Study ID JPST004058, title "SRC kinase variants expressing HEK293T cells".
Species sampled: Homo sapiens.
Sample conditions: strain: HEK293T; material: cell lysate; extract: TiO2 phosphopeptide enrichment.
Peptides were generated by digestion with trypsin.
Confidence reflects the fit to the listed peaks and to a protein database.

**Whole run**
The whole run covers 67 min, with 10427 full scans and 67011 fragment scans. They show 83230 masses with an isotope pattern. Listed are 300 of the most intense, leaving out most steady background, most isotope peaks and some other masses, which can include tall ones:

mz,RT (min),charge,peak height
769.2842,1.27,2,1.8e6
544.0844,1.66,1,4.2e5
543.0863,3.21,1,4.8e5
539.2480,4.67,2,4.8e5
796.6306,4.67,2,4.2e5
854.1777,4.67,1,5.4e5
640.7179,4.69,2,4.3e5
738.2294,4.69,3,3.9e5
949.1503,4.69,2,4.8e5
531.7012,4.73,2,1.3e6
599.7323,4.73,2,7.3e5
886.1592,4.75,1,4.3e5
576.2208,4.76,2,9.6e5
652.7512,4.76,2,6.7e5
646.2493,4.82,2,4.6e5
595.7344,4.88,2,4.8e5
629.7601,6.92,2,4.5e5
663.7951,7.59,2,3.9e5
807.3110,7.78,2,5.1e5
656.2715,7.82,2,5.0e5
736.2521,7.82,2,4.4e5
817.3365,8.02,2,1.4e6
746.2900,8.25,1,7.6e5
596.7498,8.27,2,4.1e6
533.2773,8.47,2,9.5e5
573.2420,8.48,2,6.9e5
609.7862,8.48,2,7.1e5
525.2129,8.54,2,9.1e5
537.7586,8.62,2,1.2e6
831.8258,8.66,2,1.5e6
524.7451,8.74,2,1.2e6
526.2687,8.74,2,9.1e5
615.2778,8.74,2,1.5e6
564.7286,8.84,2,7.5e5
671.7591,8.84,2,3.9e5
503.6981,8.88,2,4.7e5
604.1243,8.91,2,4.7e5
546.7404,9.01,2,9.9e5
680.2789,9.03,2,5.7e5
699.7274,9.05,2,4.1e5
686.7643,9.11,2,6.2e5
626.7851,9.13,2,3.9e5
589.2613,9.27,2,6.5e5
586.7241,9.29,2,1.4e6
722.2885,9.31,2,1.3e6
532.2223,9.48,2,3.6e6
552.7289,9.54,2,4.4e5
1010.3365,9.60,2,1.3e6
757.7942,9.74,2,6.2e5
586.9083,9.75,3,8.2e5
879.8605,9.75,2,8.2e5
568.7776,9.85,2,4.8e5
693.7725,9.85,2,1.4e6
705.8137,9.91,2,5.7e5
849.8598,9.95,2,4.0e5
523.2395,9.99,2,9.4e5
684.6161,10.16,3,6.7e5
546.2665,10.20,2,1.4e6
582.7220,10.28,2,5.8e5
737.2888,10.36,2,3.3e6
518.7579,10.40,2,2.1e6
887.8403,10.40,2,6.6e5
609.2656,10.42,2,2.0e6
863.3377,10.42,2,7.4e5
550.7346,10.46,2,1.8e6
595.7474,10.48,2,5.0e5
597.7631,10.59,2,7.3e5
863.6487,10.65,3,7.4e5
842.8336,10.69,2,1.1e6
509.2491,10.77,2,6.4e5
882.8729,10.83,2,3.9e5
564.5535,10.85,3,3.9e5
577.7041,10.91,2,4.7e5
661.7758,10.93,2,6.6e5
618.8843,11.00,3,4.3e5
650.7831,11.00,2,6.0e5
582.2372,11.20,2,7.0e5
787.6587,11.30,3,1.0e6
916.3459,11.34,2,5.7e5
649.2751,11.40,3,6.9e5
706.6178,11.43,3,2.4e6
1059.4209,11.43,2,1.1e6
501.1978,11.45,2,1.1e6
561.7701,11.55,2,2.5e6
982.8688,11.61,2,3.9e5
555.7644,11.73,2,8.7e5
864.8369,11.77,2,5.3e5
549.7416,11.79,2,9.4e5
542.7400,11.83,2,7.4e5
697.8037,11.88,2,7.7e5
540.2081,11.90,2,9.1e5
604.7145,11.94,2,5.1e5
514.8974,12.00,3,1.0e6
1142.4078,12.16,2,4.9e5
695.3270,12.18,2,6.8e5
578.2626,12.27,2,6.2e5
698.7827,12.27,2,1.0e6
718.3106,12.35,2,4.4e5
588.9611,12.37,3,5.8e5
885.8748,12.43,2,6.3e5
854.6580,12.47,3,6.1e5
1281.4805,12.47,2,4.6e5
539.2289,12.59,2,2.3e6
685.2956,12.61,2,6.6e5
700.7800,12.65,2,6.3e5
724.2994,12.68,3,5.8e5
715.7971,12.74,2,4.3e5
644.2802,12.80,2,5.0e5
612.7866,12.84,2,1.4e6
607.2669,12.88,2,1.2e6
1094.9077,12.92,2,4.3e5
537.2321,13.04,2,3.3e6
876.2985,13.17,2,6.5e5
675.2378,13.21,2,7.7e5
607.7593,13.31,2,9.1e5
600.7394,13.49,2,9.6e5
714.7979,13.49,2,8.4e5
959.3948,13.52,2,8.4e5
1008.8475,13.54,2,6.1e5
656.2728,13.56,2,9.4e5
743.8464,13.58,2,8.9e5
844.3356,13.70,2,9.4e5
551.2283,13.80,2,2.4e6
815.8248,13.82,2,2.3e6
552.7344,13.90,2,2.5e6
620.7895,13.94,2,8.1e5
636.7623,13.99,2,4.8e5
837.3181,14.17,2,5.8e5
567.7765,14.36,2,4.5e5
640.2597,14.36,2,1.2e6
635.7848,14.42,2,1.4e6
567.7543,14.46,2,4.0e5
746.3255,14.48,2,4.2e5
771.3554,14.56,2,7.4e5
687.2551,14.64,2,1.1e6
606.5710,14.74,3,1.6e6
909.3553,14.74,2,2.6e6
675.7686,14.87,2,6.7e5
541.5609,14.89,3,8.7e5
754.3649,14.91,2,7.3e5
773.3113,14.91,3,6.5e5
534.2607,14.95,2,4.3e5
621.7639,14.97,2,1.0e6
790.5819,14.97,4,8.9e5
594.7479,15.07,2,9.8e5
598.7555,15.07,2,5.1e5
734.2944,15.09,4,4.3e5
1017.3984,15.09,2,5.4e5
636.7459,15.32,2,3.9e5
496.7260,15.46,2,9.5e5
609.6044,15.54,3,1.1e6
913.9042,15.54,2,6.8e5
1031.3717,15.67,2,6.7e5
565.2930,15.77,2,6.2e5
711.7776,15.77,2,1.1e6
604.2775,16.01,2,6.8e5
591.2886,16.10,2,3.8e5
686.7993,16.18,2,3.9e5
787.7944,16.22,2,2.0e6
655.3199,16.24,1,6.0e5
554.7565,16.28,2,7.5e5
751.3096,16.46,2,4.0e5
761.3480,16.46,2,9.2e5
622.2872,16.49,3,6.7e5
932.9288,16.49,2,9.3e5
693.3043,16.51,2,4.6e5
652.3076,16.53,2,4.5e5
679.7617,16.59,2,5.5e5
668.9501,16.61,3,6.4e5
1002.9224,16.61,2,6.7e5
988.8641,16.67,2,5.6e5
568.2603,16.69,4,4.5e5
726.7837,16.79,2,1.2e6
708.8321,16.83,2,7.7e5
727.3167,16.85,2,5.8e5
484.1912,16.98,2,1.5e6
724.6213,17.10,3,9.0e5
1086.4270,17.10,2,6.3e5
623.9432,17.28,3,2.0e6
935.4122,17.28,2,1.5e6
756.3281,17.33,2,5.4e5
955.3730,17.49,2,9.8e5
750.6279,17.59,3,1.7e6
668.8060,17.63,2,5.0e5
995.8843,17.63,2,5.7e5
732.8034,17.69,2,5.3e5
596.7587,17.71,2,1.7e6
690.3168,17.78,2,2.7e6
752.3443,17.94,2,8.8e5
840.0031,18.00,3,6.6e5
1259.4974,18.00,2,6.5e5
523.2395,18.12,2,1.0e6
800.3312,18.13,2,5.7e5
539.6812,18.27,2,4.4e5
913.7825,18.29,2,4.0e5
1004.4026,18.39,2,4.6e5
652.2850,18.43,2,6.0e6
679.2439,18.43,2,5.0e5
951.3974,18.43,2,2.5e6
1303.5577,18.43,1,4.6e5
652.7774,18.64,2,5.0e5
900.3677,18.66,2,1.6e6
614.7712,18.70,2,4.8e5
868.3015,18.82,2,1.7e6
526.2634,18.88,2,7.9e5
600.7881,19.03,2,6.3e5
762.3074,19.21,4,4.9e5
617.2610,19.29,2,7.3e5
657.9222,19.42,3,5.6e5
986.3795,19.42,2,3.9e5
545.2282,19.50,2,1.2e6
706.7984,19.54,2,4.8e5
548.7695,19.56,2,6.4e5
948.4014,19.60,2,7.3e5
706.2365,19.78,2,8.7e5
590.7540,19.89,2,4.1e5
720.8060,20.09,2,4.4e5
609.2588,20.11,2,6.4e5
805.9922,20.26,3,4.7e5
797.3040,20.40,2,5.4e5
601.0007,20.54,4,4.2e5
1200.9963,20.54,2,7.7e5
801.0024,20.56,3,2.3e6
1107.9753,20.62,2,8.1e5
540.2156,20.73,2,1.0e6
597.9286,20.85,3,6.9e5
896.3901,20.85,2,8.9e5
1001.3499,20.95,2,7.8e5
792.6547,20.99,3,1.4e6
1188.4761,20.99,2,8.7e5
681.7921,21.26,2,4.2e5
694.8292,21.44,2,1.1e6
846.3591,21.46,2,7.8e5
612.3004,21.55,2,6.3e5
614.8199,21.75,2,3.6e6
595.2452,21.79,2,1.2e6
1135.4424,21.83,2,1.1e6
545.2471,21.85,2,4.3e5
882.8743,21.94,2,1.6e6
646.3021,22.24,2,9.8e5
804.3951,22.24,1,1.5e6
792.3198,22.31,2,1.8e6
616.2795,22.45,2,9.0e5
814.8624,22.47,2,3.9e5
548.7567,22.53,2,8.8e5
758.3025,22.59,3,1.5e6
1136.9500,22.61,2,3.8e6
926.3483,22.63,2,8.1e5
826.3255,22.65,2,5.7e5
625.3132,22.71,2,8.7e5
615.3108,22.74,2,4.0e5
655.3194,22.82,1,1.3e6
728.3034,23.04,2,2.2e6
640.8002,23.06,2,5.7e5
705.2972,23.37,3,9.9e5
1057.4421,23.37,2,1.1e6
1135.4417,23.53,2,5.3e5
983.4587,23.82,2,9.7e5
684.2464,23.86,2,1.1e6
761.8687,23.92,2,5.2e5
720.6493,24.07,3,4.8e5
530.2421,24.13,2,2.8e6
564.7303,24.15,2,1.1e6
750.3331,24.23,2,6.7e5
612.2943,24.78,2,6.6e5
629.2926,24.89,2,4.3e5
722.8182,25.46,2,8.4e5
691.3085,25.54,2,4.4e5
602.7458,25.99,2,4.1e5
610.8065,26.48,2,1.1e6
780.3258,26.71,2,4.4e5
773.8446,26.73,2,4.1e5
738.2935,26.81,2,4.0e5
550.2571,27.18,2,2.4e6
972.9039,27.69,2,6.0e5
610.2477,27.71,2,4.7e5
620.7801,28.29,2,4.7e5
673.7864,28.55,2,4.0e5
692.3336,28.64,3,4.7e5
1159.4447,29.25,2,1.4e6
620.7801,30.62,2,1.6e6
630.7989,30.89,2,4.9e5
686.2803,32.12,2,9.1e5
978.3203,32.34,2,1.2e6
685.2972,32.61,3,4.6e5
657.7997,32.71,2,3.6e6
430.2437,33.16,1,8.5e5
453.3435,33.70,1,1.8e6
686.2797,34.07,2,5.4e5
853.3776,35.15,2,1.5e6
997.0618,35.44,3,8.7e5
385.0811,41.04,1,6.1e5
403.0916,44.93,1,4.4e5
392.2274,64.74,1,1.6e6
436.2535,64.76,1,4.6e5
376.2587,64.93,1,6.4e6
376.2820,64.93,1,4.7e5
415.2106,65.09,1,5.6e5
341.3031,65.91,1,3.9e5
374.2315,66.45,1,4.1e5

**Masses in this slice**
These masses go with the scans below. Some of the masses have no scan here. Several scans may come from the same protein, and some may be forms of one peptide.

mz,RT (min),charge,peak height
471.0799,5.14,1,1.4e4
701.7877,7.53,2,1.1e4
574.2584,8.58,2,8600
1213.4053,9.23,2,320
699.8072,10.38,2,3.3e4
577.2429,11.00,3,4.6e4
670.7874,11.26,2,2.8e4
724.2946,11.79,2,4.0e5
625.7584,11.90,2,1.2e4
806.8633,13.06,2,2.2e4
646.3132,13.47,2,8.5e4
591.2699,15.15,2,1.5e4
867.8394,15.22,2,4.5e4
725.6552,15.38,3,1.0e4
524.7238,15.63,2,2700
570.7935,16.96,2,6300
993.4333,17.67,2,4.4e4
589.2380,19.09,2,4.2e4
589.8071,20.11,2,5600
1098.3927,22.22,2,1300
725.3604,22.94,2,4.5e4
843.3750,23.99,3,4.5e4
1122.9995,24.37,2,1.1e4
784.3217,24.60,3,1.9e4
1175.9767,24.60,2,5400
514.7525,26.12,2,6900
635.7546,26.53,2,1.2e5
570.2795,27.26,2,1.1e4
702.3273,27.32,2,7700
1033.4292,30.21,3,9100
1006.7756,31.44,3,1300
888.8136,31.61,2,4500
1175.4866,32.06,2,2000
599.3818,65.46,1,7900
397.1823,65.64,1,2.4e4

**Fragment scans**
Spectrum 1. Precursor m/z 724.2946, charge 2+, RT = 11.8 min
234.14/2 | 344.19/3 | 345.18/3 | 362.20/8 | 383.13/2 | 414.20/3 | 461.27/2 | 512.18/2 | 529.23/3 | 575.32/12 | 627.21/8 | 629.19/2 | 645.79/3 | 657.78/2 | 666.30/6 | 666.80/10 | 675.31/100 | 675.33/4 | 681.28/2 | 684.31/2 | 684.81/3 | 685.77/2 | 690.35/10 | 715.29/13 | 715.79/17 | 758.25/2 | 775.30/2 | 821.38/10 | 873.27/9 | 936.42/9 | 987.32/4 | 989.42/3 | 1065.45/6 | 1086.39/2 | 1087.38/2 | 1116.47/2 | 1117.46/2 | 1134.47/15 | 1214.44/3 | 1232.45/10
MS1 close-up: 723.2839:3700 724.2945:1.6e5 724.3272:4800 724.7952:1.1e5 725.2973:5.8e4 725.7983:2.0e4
Peptide: SKS[+79.9663]EDMDNVQSK
Reliability: 0.98
Alternatives: none found
From: Activating transcription factor 7-interacting protein 1 (ATF7IP, Q6VMQ6)
Peaks accounted for:
- 234.14: y2
- 344.19: y3-H2O
- 345.18: y3-NH3
- 362.20: y3
- 383.13: b3
- 414.20: b4-H3PO4
- 461.27: y4
- 512.18: b4
- 529.23: b5-H3PO4
- 575.32: y5
- 627.21: b5
- 675.31: precursor-H3PO4^2
- 690.35: y6
- 715.29: precursor-H2O^2
- 715.79: precursor-NH3^2
- 758.25: b6
- 775.30: b7-H3PO4
- 821.38: y7
- 873.27: b7
- 936.42: y8
- 987.32: b8
- 1065.45: y9
- 1086.39: b9
- 1116.47: b10-H3PO4
- 1134.47: y10-H3PO4
- 1214.44: b10
- 1232.45: y10

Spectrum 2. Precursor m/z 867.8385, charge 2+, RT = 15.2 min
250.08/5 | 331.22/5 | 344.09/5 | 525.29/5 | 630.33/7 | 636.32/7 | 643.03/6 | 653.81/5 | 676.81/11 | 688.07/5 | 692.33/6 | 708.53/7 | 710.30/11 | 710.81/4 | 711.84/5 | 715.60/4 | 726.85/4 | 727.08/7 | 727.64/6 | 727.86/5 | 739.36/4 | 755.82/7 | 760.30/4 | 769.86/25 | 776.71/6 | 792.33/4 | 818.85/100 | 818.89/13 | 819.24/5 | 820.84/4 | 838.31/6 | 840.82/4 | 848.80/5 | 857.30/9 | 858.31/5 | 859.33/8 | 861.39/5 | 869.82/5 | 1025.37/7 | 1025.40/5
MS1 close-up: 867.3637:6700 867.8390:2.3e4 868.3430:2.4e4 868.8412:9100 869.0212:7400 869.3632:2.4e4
Peptide: SES[+79.9663]PC[+57.0215]LRDS[+79.9663]PDRR
Reliability: 0.45
Alternatives: S[+79.9663]ES[+79.9663]PC[+57.0215]LRDSPDRR [0.25]; S[+79.9663]ESPC[+57.0215]LRDS[+79.9663]PDRR [0.20]
The site of the modification is ambiguous.
From: DNA-binding protein SATB2 (SATB2, Q9UPW6)
Fragments explained for the first candidate:
- 331.22: y2
- 525.29: y4-H2O
- 710.30: y5
- 710.81: y11-H3PO4^2
- 818.85: precursor-H3PO4^2
- 859.33: precursor-NH3^2
- 1025.37: b8

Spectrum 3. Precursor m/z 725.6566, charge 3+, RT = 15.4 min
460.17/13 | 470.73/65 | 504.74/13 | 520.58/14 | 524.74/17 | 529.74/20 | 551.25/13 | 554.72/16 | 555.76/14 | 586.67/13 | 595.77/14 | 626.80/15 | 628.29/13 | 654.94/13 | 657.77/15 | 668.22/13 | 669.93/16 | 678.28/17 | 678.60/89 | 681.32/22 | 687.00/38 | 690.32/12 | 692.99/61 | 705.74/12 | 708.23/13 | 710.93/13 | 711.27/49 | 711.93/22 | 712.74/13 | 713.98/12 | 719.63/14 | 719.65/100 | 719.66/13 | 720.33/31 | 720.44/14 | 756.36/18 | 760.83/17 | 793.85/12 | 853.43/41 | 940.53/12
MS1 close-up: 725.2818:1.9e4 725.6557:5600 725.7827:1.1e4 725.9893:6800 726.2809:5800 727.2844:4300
Peptide: ESLSTHTS[+79.9663]PSQSPNSVHGSR
Reliability: 0.55
Alternatives: ESLS[+79.9663]THTSPSQSPNSVHGSR [0.10]; ESLSTHT[+79.9663]SPSQSPNSVHGSR [0.10]; ES[+79.9663]LSTHTSPSQSPNSVHGSR [0.05]; none of these [0.20]
The site of the modification is ambiguous.
From: Rabenosyn-5 (RBSN, Q9H1K0), if the peptide is right
Fragments explained for the first candidate:
- 470.73: y9^2
- 626.80: y12^2
- 692.99: precursor-H3PO4^3
- 719.65: precursor-H2O^3
- 756.36: b7
- 760.83: y14^2
- 853.43: y8

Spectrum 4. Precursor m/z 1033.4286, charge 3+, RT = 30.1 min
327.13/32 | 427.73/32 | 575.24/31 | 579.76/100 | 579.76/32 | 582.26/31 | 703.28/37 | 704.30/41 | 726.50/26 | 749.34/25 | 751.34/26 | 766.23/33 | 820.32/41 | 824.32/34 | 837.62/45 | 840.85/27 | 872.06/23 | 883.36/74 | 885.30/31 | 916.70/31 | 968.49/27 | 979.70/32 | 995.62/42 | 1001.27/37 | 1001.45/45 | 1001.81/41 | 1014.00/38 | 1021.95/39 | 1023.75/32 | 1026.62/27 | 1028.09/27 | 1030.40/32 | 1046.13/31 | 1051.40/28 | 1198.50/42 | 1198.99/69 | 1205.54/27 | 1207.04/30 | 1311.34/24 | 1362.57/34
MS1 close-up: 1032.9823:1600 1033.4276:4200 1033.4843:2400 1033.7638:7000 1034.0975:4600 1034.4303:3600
Peptide: TSADAQEPASPVVS[+79.9663]PQQS[+79.9663]PPTS[+79.9663]PHTWR
Reliability: 0.20
Alternatives: TSADAQEPAS[+79.9663]PVVS[+79.9663]PQQSPPTS[+79.9663]PHTWR [0.05]; TSADAQEPAS[+79.9663]PVVSPQQS[+79.9663]PPTS[+79.9663]PHTWR [0.05]; none of these [0.70]
The site of the modification is ambiguous.
From: RalBP1-associated Eps domain-containing protein 1 (REPS1, Q96D71), if the peptide is right
Fragments explained for the first candidate:
- 579.76: y9^2
- 703.28: b7
- 1021.95: y17-H3PO4^2
- 1198.50: y20^2
- 1362.57: y23^2

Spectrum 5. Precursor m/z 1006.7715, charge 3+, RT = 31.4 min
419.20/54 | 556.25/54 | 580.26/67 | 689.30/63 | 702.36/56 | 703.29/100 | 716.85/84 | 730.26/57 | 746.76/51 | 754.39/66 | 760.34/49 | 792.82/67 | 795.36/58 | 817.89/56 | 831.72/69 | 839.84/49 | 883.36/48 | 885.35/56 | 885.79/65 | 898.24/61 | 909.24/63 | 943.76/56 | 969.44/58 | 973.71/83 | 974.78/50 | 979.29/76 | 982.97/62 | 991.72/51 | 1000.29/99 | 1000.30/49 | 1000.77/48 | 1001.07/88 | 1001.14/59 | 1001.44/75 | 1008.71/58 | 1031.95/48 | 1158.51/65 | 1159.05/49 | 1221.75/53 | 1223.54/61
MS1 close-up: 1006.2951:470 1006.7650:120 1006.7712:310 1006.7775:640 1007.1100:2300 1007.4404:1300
Peptide: TSADAQEPASPVVSPQQS[+79.9663]PPTS[+79.9663]PHTWR
Reliability: 0.45
Alternatives: TSADAQEPASPVVSPQQS[+79.9663]PPT[+79.9663]SPHTWR [0.05]; none of these [0.50]
The site of the modification is ambiguous.
From: RalBP1-associated Eps domain-containing protein 1 (REPS1, Q96D71), if the peptide is right
Fragments explained for the first candidate:
- 703.29: b7
- 839.84: y13^2
- 883.36: y14^2
- 1000.77: precursor-H2O^3
- 1158.51: y9

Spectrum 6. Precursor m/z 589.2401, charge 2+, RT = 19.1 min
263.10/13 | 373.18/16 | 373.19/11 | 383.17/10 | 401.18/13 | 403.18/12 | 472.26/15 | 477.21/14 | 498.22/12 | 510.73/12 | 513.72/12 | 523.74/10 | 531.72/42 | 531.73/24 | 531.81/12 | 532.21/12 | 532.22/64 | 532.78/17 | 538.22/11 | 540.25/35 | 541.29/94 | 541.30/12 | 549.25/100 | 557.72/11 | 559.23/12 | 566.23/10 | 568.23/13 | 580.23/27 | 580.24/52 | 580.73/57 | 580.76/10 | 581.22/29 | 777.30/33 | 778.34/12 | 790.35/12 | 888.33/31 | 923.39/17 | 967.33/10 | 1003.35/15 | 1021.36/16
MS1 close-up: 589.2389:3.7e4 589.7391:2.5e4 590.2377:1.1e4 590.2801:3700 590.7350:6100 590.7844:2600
Peptide: DREPY[+79.9663]FDR
Reliability: 0.98
Alternatives: none found
From: YLP motif-containing protein 1 (YLPM1, P49750)
Peaks accounted for:
- 373.18: a3
- 383.17: b3-H2O
- 401.18: b3
- 498.22: b4
- 531.72: y7^2
- 540.25: precursor-H3PO4^2
- 580.24: precursor-H2O^2
- 580.73: precursor-NH3^2
- 777.30: y5
- 888.33: b6
- 1003.35: b7

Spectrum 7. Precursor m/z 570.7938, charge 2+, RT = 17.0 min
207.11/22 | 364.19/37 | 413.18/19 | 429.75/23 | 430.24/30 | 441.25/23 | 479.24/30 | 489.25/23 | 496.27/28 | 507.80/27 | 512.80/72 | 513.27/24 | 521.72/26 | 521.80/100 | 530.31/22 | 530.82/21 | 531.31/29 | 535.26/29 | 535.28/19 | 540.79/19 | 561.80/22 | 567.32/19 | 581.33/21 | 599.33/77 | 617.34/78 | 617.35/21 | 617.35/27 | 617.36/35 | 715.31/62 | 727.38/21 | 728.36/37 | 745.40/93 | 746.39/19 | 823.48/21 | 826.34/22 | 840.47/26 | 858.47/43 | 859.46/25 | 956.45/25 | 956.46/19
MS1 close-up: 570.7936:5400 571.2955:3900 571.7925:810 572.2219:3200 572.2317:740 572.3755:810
Peptide: ALLQSSAS[+79.9663]RK
Reliability: 0.65
Alternatives: ALLQSS[+79.9663]ASRK [0.30]
The site of the modification is ambiguous.
From: Proliferation-associated protein 2G4 (PA2G4, Q9UQ80)
Fragments explained for the first candidate:
- 413.18: y7-H2O^2
- 429.75: y8-H3PO4^2
- 496.27: b5-NH3
- 521.80: precursor-H3PO4^2
- 530.31: y5-H3PO4
- 535.28: y9^2
- 561.80: precursor-H2O^2
- 617.34: y6-H3PO4
- 715.31: y6
- 745.40: y7-H3PO4
- 826.34: y7-NH3
- 858.47: y8-H3PO4
- 956.45: y8

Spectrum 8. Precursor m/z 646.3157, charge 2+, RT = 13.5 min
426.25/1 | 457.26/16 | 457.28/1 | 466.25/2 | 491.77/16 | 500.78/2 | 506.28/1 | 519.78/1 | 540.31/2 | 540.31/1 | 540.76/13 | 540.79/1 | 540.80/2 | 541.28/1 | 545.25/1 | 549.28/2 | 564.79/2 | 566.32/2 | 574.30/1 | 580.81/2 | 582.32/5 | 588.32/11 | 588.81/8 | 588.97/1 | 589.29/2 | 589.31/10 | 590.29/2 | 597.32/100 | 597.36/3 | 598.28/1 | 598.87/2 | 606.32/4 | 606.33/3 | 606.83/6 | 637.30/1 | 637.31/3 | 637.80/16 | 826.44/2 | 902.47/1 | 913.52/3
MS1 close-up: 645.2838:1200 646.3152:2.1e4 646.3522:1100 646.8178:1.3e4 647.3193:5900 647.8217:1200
Peptide: NPS[+79.9663]PTTRPVSR
Reliability: 0.90
Alternatives: none found
From: Cip1-interacting zinc finger protein (CIZ1, Q9ULV3)
Peaks accounted for:
- 457.26: y8^2
- 491.77: y9-H3PO4^2
- 540.31: y10-H3PO4^2
- 540.76: y9^2
- 589.29: y10^2
- 597.32: precursor-H3PO4^2
- 637.30: precursor-H2O^2
- 637.80: precursor-NH3^2
- 913.52: y8

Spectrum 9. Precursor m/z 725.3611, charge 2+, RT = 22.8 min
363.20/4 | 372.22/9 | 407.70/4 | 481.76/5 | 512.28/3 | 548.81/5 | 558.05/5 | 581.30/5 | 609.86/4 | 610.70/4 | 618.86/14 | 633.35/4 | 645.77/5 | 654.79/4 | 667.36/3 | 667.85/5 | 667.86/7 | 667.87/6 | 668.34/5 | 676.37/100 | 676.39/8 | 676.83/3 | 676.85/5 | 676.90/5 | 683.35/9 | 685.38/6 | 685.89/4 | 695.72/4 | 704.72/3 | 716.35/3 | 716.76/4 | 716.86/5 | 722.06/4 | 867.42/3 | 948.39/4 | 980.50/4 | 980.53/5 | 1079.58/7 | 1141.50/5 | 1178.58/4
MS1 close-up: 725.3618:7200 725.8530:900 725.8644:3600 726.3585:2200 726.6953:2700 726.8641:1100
Peptide: DRPVSQPSLVGS[+79.9663]K
Reliability: 0.99
Alternatives: none found
From: Serine/threonine-protein kinase WNK1 (WNK1, Q9H4A3)
Peaks accounted for:
- 372.22: y4-H3PO4
- 481.76: b9-H2O^2
- 618.86: y12-H3PO4^2
- 667.85: y12^2
- 668.34: y12^2+i
- 676.37: precursor-H3PO4^2
- 683.35: b6
- 716.35: precursor-H2O^2
- 716.86: precursor-NH3^2
- 867.42: b8
- 980.53: b9
- 1079.58: b10
- 1178.58: y11

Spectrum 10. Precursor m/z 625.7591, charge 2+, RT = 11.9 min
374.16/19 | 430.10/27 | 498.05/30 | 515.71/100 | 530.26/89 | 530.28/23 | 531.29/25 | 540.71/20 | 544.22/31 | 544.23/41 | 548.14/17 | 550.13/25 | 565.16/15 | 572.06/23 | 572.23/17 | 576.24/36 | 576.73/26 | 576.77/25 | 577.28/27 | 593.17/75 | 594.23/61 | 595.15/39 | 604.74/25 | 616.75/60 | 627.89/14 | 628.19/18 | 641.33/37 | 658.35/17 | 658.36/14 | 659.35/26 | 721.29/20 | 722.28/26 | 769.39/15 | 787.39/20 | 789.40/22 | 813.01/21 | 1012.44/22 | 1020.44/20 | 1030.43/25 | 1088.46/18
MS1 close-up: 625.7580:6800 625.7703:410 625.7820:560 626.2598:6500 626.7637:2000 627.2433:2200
Peptide: YGY[+79.9663]EKPEER
Reliability: 0.99
Alternatives: none found
From: Ubiquitin-conjugating enzyme E2 G1 (UBE2G1, P62253)
Peaks accounted for:
- 515.71: y7^2
- 530.26: y4
- 544.23: y8^2
- 576.77: precursor-H3PO4^2
- 593.17: b4
- 616.75: precursor-H2O^2
- 641.33: y5-NH3
- 658.35: y5
- 769.39: y6-H2O
- 787.39: y6
- 1030.43: y7

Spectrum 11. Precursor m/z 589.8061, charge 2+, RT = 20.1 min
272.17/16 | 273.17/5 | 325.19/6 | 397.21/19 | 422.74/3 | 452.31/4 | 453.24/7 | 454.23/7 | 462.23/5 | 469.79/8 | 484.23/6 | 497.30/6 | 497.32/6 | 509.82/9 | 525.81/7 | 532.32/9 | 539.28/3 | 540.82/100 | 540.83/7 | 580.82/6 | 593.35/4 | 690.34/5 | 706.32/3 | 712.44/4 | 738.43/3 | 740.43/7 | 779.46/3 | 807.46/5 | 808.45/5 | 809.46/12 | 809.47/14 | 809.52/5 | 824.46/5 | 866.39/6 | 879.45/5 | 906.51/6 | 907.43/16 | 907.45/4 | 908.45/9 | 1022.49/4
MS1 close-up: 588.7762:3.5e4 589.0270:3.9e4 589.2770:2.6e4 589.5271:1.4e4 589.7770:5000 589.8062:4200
Peptide: ALSAQRLS[+79.9663]PR
Reliability: 0.98
Alternatives: none found
From: Diacylglycerol kinase iota (DGKI, O75912)
Peaks accounted for:
- 272.17: y2
- 325.19: b4-H2O
- 453.24: b5-H2O
- 454.23: y7^2
- 540.82: precursor-H3PO4^2
- 690.34: y5-H2O
- 738.43: y6-H3PO4
- 740.43: b7
- 809.46: b8-H3PO4
- 809.47: y7-H3PO4
- 906.51: b9-H3PO4
- 907.43: b8
- 907.45: y7

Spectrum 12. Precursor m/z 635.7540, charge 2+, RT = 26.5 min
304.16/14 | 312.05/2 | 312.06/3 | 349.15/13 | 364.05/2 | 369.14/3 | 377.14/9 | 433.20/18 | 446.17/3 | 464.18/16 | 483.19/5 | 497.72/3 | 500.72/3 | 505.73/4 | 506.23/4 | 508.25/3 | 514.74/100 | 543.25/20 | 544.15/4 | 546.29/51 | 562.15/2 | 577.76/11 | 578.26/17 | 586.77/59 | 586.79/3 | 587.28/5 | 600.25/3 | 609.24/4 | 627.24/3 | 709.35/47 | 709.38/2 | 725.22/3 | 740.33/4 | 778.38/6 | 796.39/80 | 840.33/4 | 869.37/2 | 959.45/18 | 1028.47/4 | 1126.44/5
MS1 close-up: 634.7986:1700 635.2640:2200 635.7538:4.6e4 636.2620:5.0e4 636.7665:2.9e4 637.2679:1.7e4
Peptide: SGS[+79.9663]YSYLEER
Reliability: 0.99
Alternatives: none found
From: Protein phosphatase 1 regulatory subunit 12A (PPP1R12A, O14974)
Peaks accounted for:
- 304.16: y2
- 312.06: b3
- 377.14: b4-H3PO4
- 433.20: y3
- 464.18: b5-H3PO4
- 514.74: y8-H3PO4^2
- 543.25: y9-H3PO4^2
- 544.15: b5-H2O
- 546.29: y4
- 562.15: b5
- 586.77: precursor-H3PO4^2
- 627.24: precursor-NH3^2
- 709.35: y5
- 725.22: b6
- 740.33: b7-H3PO4
- 778.38: y6-H2O
- 796.39: y6
- 869.37: b8-H3PO4
- 959.45: y7
- 1028.47: y8-H3PO4
- 1126.44: y8

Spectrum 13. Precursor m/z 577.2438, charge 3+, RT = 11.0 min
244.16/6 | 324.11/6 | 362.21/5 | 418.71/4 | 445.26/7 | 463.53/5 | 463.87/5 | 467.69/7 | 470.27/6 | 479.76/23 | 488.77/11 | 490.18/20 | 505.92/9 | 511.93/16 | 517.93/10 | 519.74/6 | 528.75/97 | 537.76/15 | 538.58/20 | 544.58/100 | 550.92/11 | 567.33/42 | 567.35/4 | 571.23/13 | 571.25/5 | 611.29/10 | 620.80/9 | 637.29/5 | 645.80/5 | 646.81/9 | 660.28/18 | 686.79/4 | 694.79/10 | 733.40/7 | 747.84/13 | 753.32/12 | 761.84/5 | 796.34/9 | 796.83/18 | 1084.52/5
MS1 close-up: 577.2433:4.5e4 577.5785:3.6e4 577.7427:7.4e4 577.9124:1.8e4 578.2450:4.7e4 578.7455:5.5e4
Peptide: HSDSIARS[+79.9663]PC[+57.0215]KS[+79.9663]PK
Reliability: 0.70
Alternatives: HSDS[+79.9663]IARSPC[+57.0215]KS[+79.9663]PK [0.15]; none of these [0.15]
The site of the modification is ambiguous.
From: Serine/arginine-rich splicing factor 12 (SRSF12, Q8WXF0)
Fragments explained for the first candidate:
- 244.16: y2
- 418.71: b8-H3PO4^2
- 467.69: b8^2
- 544.58: precursor-H3PO4^3
- 571.23: precursor-H2O^3
- 611.29: b11-H3PO4^2
- 646.81: y11-H3PO4^2
- 660.28: b11^2
- 686.79: y11-H2O^2
- 694.79: b12-H3PO4^2
- 747.84: y13-H3PO4^2
- 753.32: y12^2
- 796.34: y6
- 796.83: y13^2

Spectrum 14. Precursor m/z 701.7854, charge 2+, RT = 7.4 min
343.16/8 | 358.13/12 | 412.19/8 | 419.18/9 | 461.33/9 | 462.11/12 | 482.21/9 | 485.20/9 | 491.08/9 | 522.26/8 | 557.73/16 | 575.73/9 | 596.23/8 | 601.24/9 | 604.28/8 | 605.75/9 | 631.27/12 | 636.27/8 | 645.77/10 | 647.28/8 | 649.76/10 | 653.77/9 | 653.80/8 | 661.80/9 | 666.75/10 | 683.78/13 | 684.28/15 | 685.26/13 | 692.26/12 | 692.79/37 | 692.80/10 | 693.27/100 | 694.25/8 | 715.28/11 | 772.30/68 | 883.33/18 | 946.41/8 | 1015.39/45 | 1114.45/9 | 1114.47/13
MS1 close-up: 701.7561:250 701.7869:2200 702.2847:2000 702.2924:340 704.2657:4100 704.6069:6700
Peptide: NSSVNEGSTY[+79.9663]HK
Reliability: 0.90
Alternatives: none found
From: Protein phosphatase 1 regulatory subunit 12A (PPP1R12A, O14974)
Peaks accounted for:
- 343.16: internal VNE
- 485.20: b5-NH3
- 557.73: y9^2
- 601.24: y10^2
- 631.27: b6
- 692.79: precursor-H2O^2
- 693.27: precursor-NH3^2
- 715.28: y5
- 772.30: y6
- 883.33: y7-H2O
- 1015.39: y8
- 1114.45: y9

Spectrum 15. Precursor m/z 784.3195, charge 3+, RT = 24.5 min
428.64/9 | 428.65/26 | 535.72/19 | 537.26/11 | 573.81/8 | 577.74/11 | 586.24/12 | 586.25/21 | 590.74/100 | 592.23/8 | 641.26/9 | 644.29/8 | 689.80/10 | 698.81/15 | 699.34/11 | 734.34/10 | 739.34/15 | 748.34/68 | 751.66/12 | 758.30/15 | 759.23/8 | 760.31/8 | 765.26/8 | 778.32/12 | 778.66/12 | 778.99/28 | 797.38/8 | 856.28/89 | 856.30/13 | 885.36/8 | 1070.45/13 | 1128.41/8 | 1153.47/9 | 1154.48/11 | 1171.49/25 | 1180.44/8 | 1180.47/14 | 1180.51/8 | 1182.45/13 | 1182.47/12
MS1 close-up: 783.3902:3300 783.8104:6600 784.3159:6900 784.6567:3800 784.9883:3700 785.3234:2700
Peptide: NHLS[+79.9663]PQQGGATPQVPS[+79.9663]PC[+57.0215]C[+57.0215]R
Reliability: 0.90
Alternatives: none found
From: Sentrin-specific protease 3 (SENP3, Q9H4L4)
Peaks accounted for:
- 428.65: y6^2
- 535.72: b10^2
- 537.26: b11-H3PO4^2
- 577.74: b11-NH3^2
- 586.25: b11^2
- 590.74: y9^2
- 592.23: y4
- 641.26: y10^2
- 689.80: b13-H2O^2
- 698.81: b13^2
- 699.34: b14-H3PO4^2
- 739.34: b14-H2O^2
- 748.34: b14^2
- 751.66: precursor-H3PO4^3
- 758.30: y6-H3PO4
- 759.23: y5
- 778.32: precursor-H2O^3
- 856.28: y6
- 885.36: b7
- 1070.45: b10
- 1153.47: b11-H2O
- 1154.48: b11-NH3
- 1171.49: b11
- 1180.47: y9

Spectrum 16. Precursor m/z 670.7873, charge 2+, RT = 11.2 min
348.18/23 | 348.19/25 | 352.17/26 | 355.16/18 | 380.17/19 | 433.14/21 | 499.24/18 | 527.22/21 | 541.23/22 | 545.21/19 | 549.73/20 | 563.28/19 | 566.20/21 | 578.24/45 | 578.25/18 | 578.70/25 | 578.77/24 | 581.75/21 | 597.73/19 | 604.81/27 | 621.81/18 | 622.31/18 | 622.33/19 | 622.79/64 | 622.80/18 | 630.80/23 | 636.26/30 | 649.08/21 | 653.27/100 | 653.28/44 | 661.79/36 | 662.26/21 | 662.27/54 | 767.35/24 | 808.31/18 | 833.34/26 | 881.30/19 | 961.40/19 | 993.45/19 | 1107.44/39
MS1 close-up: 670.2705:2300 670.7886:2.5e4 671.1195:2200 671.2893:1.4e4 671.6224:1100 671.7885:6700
Peptide: GQGHQY[+79.9663]ELNSK
Reliability: 0.99
Alternatives: none found
From: E3 SUMO-protein ligase CBX4 (CBX4, O00257)
Peaks accounted for:
- 348.19: y3
- 352.17: a4
- 380.17: b4
- 541.23: y8-NH3^2
- 545.21: b9-H2O^2
- 549.73: y8^2
- 578.24: y9^2
- 597.73: b10^2
- 661.79: precursor-H2O^2
- 662.27: precursor-NH3^2
- 833.34: y6
- 961.40: y7
- 1107.44: b9

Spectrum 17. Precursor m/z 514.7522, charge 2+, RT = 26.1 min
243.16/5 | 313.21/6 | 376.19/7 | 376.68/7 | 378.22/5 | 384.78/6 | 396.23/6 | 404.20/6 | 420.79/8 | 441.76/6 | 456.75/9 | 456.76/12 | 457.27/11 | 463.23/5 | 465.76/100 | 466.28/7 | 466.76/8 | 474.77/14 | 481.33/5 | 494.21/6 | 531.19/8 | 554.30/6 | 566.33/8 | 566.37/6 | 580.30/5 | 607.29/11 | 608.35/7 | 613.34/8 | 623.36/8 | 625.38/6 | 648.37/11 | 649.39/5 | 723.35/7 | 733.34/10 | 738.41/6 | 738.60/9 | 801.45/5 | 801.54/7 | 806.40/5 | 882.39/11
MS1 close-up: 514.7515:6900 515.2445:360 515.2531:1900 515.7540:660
Peptide: RGS[+79.9663]LLGSMK
Reliability: 0.99
Alternatives: none found
From: Junctophilin-1 (JPH1, Q9HDC5)
Peaks accounted for:
- 396.23: b4-H3PO4
- 404.20: y4-H2O
- 465.76: precursor-H3PO4^2
- 494.21: b4
- 566.33: b6-H3PO4
- 607.29: b5
- 648.37: y6
- 733.34: b7-H2O
- 882.39: b8

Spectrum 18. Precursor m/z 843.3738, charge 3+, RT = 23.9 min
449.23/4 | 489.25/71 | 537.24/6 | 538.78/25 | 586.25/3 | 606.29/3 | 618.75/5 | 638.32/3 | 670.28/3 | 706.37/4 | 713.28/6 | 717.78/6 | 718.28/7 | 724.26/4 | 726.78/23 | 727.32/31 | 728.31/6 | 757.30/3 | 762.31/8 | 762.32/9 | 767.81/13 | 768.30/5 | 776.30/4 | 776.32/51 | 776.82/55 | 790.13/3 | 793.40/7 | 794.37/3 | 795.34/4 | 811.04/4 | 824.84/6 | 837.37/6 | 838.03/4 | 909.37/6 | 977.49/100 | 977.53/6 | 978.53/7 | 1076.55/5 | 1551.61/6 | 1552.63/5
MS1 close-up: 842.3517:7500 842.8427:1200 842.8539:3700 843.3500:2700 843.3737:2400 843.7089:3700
Peptide: GKLS[+79.9663]AEENPDDSEVPSSSGINSTK
Reliability: 0.90
Alternatives: none found
From: General transcription factor 3C polypeptide 3 (GTF3C3, Q9Y5Q9)
Peaks accounted for:
- 449.23: y4
- 489.25: y10^2
- 537.24: b5
- 538.78: y11^2
- 618.75: b11^2
- 638.32: y13-NH3^2
- 706.37: y7
- 717.78: b13-H2O^2
- 718.28: b13-NH3^2
- 726.78: b13^2
- 727.32: b14-H3PO4^2
- 767.81: b14-NH3^2
- 776.32: b14^2
- 776.82: b14^2+i
- 793.40: y8
- 795.34: b7
- 824.84: b15^2
- 837.37: precursor-H2O^3
- 909.37: b8
- 977.49: y10
- 1076.55: y11
- 1551.61: b14

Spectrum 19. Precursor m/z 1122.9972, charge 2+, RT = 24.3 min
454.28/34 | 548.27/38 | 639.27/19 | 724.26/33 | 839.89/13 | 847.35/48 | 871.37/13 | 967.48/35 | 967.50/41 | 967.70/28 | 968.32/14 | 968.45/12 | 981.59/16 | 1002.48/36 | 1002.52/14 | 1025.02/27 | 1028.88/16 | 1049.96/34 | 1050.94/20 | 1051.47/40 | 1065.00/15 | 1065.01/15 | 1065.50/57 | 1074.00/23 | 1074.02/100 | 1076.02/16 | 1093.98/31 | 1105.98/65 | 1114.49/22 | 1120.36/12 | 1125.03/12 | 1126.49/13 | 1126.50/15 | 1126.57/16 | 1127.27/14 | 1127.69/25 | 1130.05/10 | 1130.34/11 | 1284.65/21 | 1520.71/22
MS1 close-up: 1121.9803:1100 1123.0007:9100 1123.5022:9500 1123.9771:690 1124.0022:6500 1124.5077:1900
Peptide: unassigned

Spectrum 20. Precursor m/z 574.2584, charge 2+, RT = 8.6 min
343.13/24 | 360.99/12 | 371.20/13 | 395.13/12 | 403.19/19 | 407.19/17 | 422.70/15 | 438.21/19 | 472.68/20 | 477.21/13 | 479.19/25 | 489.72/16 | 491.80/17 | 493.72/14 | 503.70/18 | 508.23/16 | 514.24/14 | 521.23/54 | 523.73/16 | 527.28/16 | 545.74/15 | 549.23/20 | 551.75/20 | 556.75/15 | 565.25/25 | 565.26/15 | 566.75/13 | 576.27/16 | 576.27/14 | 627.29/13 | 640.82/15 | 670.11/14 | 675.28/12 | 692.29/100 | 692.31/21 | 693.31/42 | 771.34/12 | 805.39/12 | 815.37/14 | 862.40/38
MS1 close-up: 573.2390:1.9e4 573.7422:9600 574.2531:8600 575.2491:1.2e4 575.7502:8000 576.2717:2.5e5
Peptide: not identified

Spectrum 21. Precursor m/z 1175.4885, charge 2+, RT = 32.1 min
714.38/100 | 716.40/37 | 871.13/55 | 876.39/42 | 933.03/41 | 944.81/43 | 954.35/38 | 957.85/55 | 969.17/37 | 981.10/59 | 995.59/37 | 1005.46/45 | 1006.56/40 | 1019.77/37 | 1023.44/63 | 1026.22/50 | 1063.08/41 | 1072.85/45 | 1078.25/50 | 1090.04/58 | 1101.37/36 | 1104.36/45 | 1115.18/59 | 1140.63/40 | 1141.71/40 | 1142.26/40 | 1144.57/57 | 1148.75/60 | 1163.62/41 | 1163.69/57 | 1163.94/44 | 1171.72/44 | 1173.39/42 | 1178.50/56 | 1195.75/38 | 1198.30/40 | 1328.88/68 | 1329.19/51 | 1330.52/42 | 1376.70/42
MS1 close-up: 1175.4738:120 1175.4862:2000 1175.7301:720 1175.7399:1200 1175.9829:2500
Peptide: no confident match

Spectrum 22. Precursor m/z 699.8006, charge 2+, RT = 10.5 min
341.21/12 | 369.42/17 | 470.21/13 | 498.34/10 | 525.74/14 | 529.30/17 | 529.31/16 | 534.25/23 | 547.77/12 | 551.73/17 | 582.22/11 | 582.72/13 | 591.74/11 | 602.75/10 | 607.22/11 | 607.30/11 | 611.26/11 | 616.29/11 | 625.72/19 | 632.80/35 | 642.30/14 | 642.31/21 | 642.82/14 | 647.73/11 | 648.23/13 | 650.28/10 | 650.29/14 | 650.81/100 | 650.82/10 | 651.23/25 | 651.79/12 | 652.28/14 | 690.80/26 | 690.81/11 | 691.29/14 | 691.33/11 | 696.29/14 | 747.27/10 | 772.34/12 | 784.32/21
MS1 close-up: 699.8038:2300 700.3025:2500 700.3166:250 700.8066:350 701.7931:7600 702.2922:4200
Peptide: DTDQRSS[+79.9663]PDVAK
Reliability: 0.70
Alternatives: DTDQRS[+79.9663]SPDVAK [0.20]; none of these [0.10]
The site of the modification is ambiguous.
From: Doublesex- and mab-3-related transcription factor 3 (DMRT3, Q9NQL9)
Fragments explained for the first candidate:
- 470.21: y8^2
- 525.74: y9-NH3^2
- 529.30: y5
- 534.25: y9^2
- 582.22: b10-H2O^2
- 582.72: b10-NH3^2
- 650.81: precursor-H3PO4^2
- 690.80: precursor-H2O^2
- 691.29: precursor-NH3^2
- 696.29: y6

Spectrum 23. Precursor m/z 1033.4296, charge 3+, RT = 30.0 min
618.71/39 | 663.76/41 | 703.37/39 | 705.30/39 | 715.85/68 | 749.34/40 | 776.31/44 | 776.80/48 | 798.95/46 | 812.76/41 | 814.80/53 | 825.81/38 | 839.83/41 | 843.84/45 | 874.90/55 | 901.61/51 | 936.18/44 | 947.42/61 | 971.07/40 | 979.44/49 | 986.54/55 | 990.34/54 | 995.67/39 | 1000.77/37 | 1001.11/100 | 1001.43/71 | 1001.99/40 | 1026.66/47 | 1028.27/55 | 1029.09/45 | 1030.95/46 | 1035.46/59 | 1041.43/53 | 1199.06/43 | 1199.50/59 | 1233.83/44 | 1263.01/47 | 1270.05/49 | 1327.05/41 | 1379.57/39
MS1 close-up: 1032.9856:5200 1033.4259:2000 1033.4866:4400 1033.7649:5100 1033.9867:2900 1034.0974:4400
Peptide: TSADAQEPAS[+79.9663]PVVSPQQS[+79.9663]PPTS[+79.9663]PHTWR
Reliability: 0.25
Alternatives: TSADAQEPAS[+79.9663]PVVS[+79.9663]PQQS[+79.9663]PPTSPHTWR [0.05]; none of these [0.70]
The site of the modification is ambiguous.
From: RalBP1-associated Eps domain-containing protein 1 (REPS1, Q96D71), if the peptide is right
Fragments explained for the first candidate:
- 839.83: y13^2
- 1000.77: precursor-H3PO4^3
- 1001.11: precursor-H3PO4^3+i
- 1030.95: y17^2
- 1263.01: y21^2
- 1270.05: b24-H3PO4^2
- 1327.05: y22^2

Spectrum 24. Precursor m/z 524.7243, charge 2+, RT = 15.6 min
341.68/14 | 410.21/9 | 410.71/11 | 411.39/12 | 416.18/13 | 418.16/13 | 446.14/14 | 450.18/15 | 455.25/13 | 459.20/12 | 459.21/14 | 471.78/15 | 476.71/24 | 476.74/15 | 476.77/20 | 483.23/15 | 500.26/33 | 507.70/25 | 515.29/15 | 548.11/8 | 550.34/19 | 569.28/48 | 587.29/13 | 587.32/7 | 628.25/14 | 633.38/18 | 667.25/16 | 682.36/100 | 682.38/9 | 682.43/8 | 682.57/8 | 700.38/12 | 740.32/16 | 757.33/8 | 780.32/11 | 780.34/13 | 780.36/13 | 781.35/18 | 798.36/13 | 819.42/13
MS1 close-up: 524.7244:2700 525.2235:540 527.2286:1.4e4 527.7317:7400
Peptide: MHIS[+79.9663]PNNR
Reliability: 0.99
Alternatives: none found
From: LIM domain kinase 2 (LIMK2, P53671)
Peaks accounted for:
- 341.68: y6-H3PO4^2
- 410.21: y7-H3PO4^2
- 459.21: y7^2
- 483.23: y4-NH3
- 500.26: y4
- 569.28: y5-H3PO4
- 667.25: y5
- 682.36: y6-H3PO4
- 780.34: y6
- 819.42: y7-H3PO4

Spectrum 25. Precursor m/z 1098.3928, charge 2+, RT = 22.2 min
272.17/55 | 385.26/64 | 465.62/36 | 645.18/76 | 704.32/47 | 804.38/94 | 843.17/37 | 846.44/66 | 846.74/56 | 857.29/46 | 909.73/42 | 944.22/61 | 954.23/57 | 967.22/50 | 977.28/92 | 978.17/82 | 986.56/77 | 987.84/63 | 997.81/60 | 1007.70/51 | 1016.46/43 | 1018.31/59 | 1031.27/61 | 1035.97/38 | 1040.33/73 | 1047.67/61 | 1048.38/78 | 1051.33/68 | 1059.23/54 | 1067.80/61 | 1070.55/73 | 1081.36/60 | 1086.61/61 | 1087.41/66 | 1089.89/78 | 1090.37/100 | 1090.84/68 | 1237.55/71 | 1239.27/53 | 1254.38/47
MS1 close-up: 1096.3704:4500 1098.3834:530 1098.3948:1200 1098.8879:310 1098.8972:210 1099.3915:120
Peptide: EEEC[+57.0215]DS[+79.9663]EGDGYGSDSNIPR
Reliability: 0.55
Alternatives: none of these [0.45]
From: Testis-expressed protein 2 (TEX2, Q8IWB9), if the peptide is right
Peaks accounted for:
- 272.17: y2
- 385.26: y3
- 645.18: b5-H2O
- 1089.89: precursor-NH3^2
- 1237.55: y12

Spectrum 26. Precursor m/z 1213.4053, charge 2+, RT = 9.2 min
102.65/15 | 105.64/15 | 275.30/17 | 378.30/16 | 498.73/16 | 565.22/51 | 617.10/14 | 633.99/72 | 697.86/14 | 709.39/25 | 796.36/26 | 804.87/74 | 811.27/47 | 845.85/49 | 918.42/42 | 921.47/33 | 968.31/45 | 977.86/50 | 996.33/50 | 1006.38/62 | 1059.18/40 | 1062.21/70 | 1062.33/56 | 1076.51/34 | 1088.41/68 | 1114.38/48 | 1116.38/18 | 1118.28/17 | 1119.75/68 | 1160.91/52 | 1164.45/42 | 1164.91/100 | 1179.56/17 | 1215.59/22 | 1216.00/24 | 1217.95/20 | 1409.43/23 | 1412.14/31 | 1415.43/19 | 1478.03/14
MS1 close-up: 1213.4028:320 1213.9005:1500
Peptide: no peptide assigned

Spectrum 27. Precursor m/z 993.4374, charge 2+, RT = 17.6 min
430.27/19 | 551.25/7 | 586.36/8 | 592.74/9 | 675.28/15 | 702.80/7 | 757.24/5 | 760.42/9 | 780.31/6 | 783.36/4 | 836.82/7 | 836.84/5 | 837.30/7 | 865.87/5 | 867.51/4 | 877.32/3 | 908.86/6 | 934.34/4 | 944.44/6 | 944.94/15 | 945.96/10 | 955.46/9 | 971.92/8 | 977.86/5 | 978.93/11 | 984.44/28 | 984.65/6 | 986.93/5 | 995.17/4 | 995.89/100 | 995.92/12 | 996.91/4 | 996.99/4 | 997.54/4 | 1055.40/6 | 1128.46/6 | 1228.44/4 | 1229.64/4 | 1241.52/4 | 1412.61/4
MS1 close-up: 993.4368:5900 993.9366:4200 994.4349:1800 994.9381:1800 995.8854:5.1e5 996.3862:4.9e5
Peptide: ASPSC[+57.0215]SS[+79.9663]PTRDSSGVPVSK
Reliability: 0.45
Alternatives: ASPSC[+57.0215]S[+79.9663]SPTRDSSGVPVSK [0.20]; ASPS[+79.9663]C[+57.0215]SSPTRDSSGVPVSK [0.15]; AS[+79.9663]PSC[+57.0215]SSPTRDSSGVPVSK [0.10]; none of these [0.10]
The site of the modification is ambiguous.
From: NOP protein chaperone 1 (NOPCHAP1, Q8N5I9)
Fragments explained for the first candidate:
- 430.27: y4
- 586.36: y6
- 760.42: y8
- 865.87: y16^2
- 944.44: precursor-H3PO4^2
- 984.44: precursor-H2O^2
- 1128.46: b11-H3PO4
- 1229.64: y12

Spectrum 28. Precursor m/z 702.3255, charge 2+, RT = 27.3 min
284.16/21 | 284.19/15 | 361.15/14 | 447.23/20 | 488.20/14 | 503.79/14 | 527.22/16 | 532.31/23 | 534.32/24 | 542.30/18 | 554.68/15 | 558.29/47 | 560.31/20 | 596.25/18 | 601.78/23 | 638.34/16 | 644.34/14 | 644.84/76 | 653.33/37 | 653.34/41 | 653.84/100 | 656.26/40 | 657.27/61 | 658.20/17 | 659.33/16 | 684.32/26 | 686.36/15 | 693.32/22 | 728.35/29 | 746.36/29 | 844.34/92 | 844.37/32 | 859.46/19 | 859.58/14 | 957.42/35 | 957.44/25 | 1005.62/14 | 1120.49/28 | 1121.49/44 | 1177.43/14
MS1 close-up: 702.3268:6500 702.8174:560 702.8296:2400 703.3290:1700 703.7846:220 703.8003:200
Peptide: PSVYLSTPSSAS[+79.9663]K
Reliability: 0.35
Alternatives: PSVYLSTPSS[+79.9663]ASK [0.30]; PSVYLSTPS[+79.9663]SASK [0.20]; none of these [0.15]
The site of the modification is ambiguous.
From: CD2-associated protein (CD2AP, Q9Y5K6)
Fragments explained for the first candidate:
- 284.16: b3
- 447.23: b4
- 532.31: a5
- 542.30: b5-H2O
- 558.29: y6-H3PO4
- 560.31: b5
- 601.78: y11-NH3^2
- 653.34: precursor-H3PO4^2
- 656.26: y6
- 659.33: y7-H3PO4
- 693.32: precursor-H2O^2
- 746.36: y8-H3PO4
- 844.34: y8
- 859.46: y9-H3PO4
- 957.42: y9
- 1120.49: y10

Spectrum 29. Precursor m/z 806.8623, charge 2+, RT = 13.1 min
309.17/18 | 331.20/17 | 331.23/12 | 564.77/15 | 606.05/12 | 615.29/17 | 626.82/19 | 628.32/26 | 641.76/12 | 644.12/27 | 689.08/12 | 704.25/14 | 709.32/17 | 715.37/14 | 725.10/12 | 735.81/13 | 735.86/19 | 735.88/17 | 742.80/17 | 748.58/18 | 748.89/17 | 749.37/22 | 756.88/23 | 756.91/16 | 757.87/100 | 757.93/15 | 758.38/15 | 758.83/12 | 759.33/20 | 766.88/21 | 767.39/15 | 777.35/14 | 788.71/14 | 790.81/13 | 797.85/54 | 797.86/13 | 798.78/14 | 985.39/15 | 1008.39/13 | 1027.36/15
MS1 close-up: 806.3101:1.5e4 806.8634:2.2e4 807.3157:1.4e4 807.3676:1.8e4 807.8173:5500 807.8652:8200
Peptide: KGT[+79.9663]TPPRS[+79.9663]PEASPK
Reliability: 0.25
Alternatives: KGTT[+79.9663]PPRS[+79.9663]PEASPK [0.25]; KGT[+79.9663]T[+79.9663]PPRSPEASPK [0.10]; none of these [0.40]
The site of the modification is ambiguous.
From: Junctophilin-1 (JPH1, Q9HDC5), if the peptide is right
Fragments explained for the first candidate:
- 331.20: y3
- 615.29: y11-NH3^2
- 628.32: y6
- 641.76: b11^2
- 742.80: y13^2
- 757.87: precursor-H3PO4^2
- 797.85: precursor-H2O^2
- 985.39: b8

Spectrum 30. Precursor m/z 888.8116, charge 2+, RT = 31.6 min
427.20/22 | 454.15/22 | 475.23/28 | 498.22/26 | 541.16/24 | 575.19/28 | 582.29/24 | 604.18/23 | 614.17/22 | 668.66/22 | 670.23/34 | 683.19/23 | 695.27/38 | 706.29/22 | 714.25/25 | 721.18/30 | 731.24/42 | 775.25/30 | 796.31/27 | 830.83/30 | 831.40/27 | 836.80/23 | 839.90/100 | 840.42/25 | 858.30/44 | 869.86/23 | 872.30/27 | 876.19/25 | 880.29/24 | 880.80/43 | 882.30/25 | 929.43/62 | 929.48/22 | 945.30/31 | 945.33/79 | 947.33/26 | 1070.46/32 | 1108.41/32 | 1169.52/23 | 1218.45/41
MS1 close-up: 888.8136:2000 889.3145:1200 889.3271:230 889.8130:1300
Peptide: DLSY[+79.9663]C[+57.0215]LSGMY[+79.9663]DHR
Reliability: 0.95
Alternatives: none found
From: Heterogeneous nuclear ribonucleoprotein F (HNRNPF, P52597)
Peaks accounted for:
- 427.20: y3
- 541.16: b4-H2O
- 604.18: internal LSY[+79.9663]C[+57.0215]
- 670.23: y4
- 731.24: y10^2
- 858.30: y6
- 880.29: precursor-NH3^2
- 880.80: precursor-NH3^2+i
- 945.33: y7
- 1218.45: y9

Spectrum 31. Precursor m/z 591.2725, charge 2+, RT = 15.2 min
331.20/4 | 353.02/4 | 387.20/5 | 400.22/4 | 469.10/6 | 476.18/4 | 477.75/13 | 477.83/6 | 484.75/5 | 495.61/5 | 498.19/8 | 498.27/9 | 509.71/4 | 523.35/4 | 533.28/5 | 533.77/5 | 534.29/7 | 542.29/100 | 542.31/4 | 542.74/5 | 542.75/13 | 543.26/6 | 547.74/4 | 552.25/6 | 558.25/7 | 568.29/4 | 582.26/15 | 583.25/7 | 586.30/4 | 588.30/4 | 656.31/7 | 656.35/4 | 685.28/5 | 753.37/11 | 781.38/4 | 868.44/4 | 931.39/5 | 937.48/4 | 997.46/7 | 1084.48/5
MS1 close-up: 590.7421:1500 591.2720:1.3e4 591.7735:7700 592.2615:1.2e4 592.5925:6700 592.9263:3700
Peptide: PSANKWS[+79.9663]PSK
Reliability: 0.95
Alternatives: none found
From: Junctophilin-1 (JPH1, Q9HDC5)
Peaks accounted for:
- 331.20: y3
- 400.22: y4-H3PO4
- 498.19: y4
- 498.27: b5
- 509.71: b9-NH3^2
- 542.29: precursor-H3PO4^2
- 542.75: y9^2
- 582.26: precursor-H2O^2
- 586.30: y5-H3PO4
- 753.37: b7-H3PO4
- 931.39: b8-NH3
- 997.46: y8
- 1084.48: y9

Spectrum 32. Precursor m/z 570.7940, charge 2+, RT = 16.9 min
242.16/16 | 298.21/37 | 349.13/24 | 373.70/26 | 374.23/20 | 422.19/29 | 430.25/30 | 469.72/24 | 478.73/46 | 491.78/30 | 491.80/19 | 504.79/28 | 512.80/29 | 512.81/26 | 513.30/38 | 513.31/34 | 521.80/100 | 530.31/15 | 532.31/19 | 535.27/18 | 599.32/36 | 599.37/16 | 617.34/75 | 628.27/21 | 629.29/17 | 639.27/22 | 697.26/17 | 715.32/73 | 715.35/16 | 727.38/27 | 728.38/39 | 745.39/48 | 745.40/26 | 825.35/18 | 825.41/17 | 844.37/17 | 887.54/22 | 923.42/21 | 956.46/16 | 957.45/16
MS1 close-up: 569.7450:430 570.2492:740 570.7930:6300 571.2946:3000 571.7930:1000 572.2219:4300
Peptide: ALLQSSAS[+79.9663]RK
Reliability: 0.80
Alternatives: ALLQSS[+79.9663]ASRK [0.20]
The site of the modification is ambiguous.
From: Proliferation-associated protein 2G4 (PA2G4, Q9UQ80)
Fragments explained for the first candidate:
- 298.21: b3
- 422.19: y7^2
- 469.72: y8-H2O^2
- 478.73: y8^2
- 513.31: b5
- 521.80: precursor-H3PO4^2
- 530.31: y5-H3PO4
- 535.27: y9^2
- 617.34: y6-H3PO4
- 628.27: y5
- 715.32: y6
- 745.40: y7-H3PO4
- 825.35: y7-H2O
- 956.46: y8
- 957.45: y8+i

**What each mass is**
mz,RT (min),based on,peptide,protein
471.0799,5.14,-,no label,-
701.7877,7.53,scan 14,NSSVNEGSTY[+79.9663]HK,PPP1R12A
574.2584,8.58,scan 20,no label,-
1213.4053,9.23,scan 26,no label,-
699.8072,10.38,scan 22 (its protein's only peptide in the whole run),DTDQRSS[+79.9663]PDVAK (site uncertain),DMRT3 (rests on one peptide)
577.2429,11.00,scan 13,HSDSIARS[+79.9663]PC[+57.0215]KS[+79.9663]PK (site uncertain),SRSF12
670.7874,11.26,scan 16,GQGHQY[+79.9663]ELNSK,CBX4
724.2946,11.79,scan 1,SKS[+79.9663]EDMDNVQSK,ATF7IP
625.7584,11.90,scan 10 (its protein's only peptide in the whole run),YGY[+79.9663]EKPEER,UBE2G1 (rests on one peptide)
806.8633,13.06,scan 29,KGT[+79.9663]TPPRS[+79.9663]PEASPK (only a guess),"JPH1, if the peptide is right"
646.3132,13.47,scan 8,NPS[+79.9663]PTTRPVSR,CIZ1
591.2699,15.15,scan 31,PSANKWS[+79.9663]PSK,JPH1
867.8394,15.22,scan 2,SES[+79.9663]PC[+57.0215]LRDS[+79.9663]PDRR (site uncertain),SATB2
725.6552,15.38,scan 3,ESLSTHTS[+79.9663]PSQSPNSVHGSR (uncertain),"RBSN, if the peptide is right"
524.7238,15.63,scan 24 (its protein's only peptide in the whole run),MHIS[+79.9663]PNNR,LIMK2 (rests on one peptide)
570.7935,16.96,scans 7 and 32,ALLQSSAS[+79.9663]RK (site uncertain),PA2G4
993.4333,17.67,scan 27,ASPSC[+57.0215]SS[+79.9663]PTRDSSGVPVSK (site uncertain),NOPCHAP1
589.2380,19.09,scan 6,DREPY[+79.9663]FDR,YLPM1
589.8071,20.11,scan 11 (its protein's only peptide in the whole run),ALSAQRLS[+79.9663]PR,DGKI (rests on one peptide)
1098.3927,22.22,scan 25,EEEC[+57.0215]DS[+79.9663]EGDGYGSDSNIPR (uncertain),"TEX2, if the peptide is right"
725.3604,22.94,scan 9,DRPVSQPSLVGS[+79.9663]K,WNK1
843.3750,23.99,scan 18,GKLS[+79.9663]AEENPDDSEVPSSSGINSTK,GTF3C3
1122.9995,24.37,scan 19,no label,-
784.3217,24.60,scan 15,NHLS[+79.9663]PQQGGATPQVPS[+79.9663]PC[+57.0215]C[+57.0215]R,SENP3
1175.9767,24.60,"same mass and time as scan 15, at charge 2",NHLS[+79.9663]PQQGGATPQVPS[+79.9663]PC[+57.0215]C[+57.0215]R,SENP3
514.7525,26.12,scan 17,RGS[+79.9663]LLGSMK,JPH1
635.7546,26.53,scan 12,SGS[+79.9663]YSYLEER,PPP1R12A
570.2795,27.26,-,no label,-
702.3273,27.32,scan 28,PSVYLSTPSSAS[+79.9663]K (site uncertain),CD2AP
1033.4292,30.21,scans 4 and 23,TSADAQEPAS[+79.9663]PVVSPQQS[+79.9663]PPTS[+79.9663]PHTWR (only a guess),"REPS1, if the peptide is right"
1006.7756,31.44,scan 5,TSADAQEPASPVVSPQQS[+79.9663]PPTS[+79.9663]PHTWR (only a guess),"REPS1, if the peptide is right"
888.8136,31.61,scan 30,DLSY[+79.9663]C[+57.0215]LSGMY[+79.9663]DHR,HNRNPF
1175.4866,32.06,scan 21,no label,-
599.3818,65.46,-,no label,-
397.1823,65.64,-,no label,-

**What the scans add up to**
- Scans 12 and 14: 2 peptides of Protein phosphatase 1 regulatory subunit 12A (PPP1R12A, O14974). These scans cover residues 540-551 and 908-917 of its 1030 residues.
- Scans 17 and 31: 2 peptides of Junctophilin-1 (JPH1, Q9HDC5). These scans cover residues 214-222 and 584-593 of its 661 residues. Scan 29 may belong here too.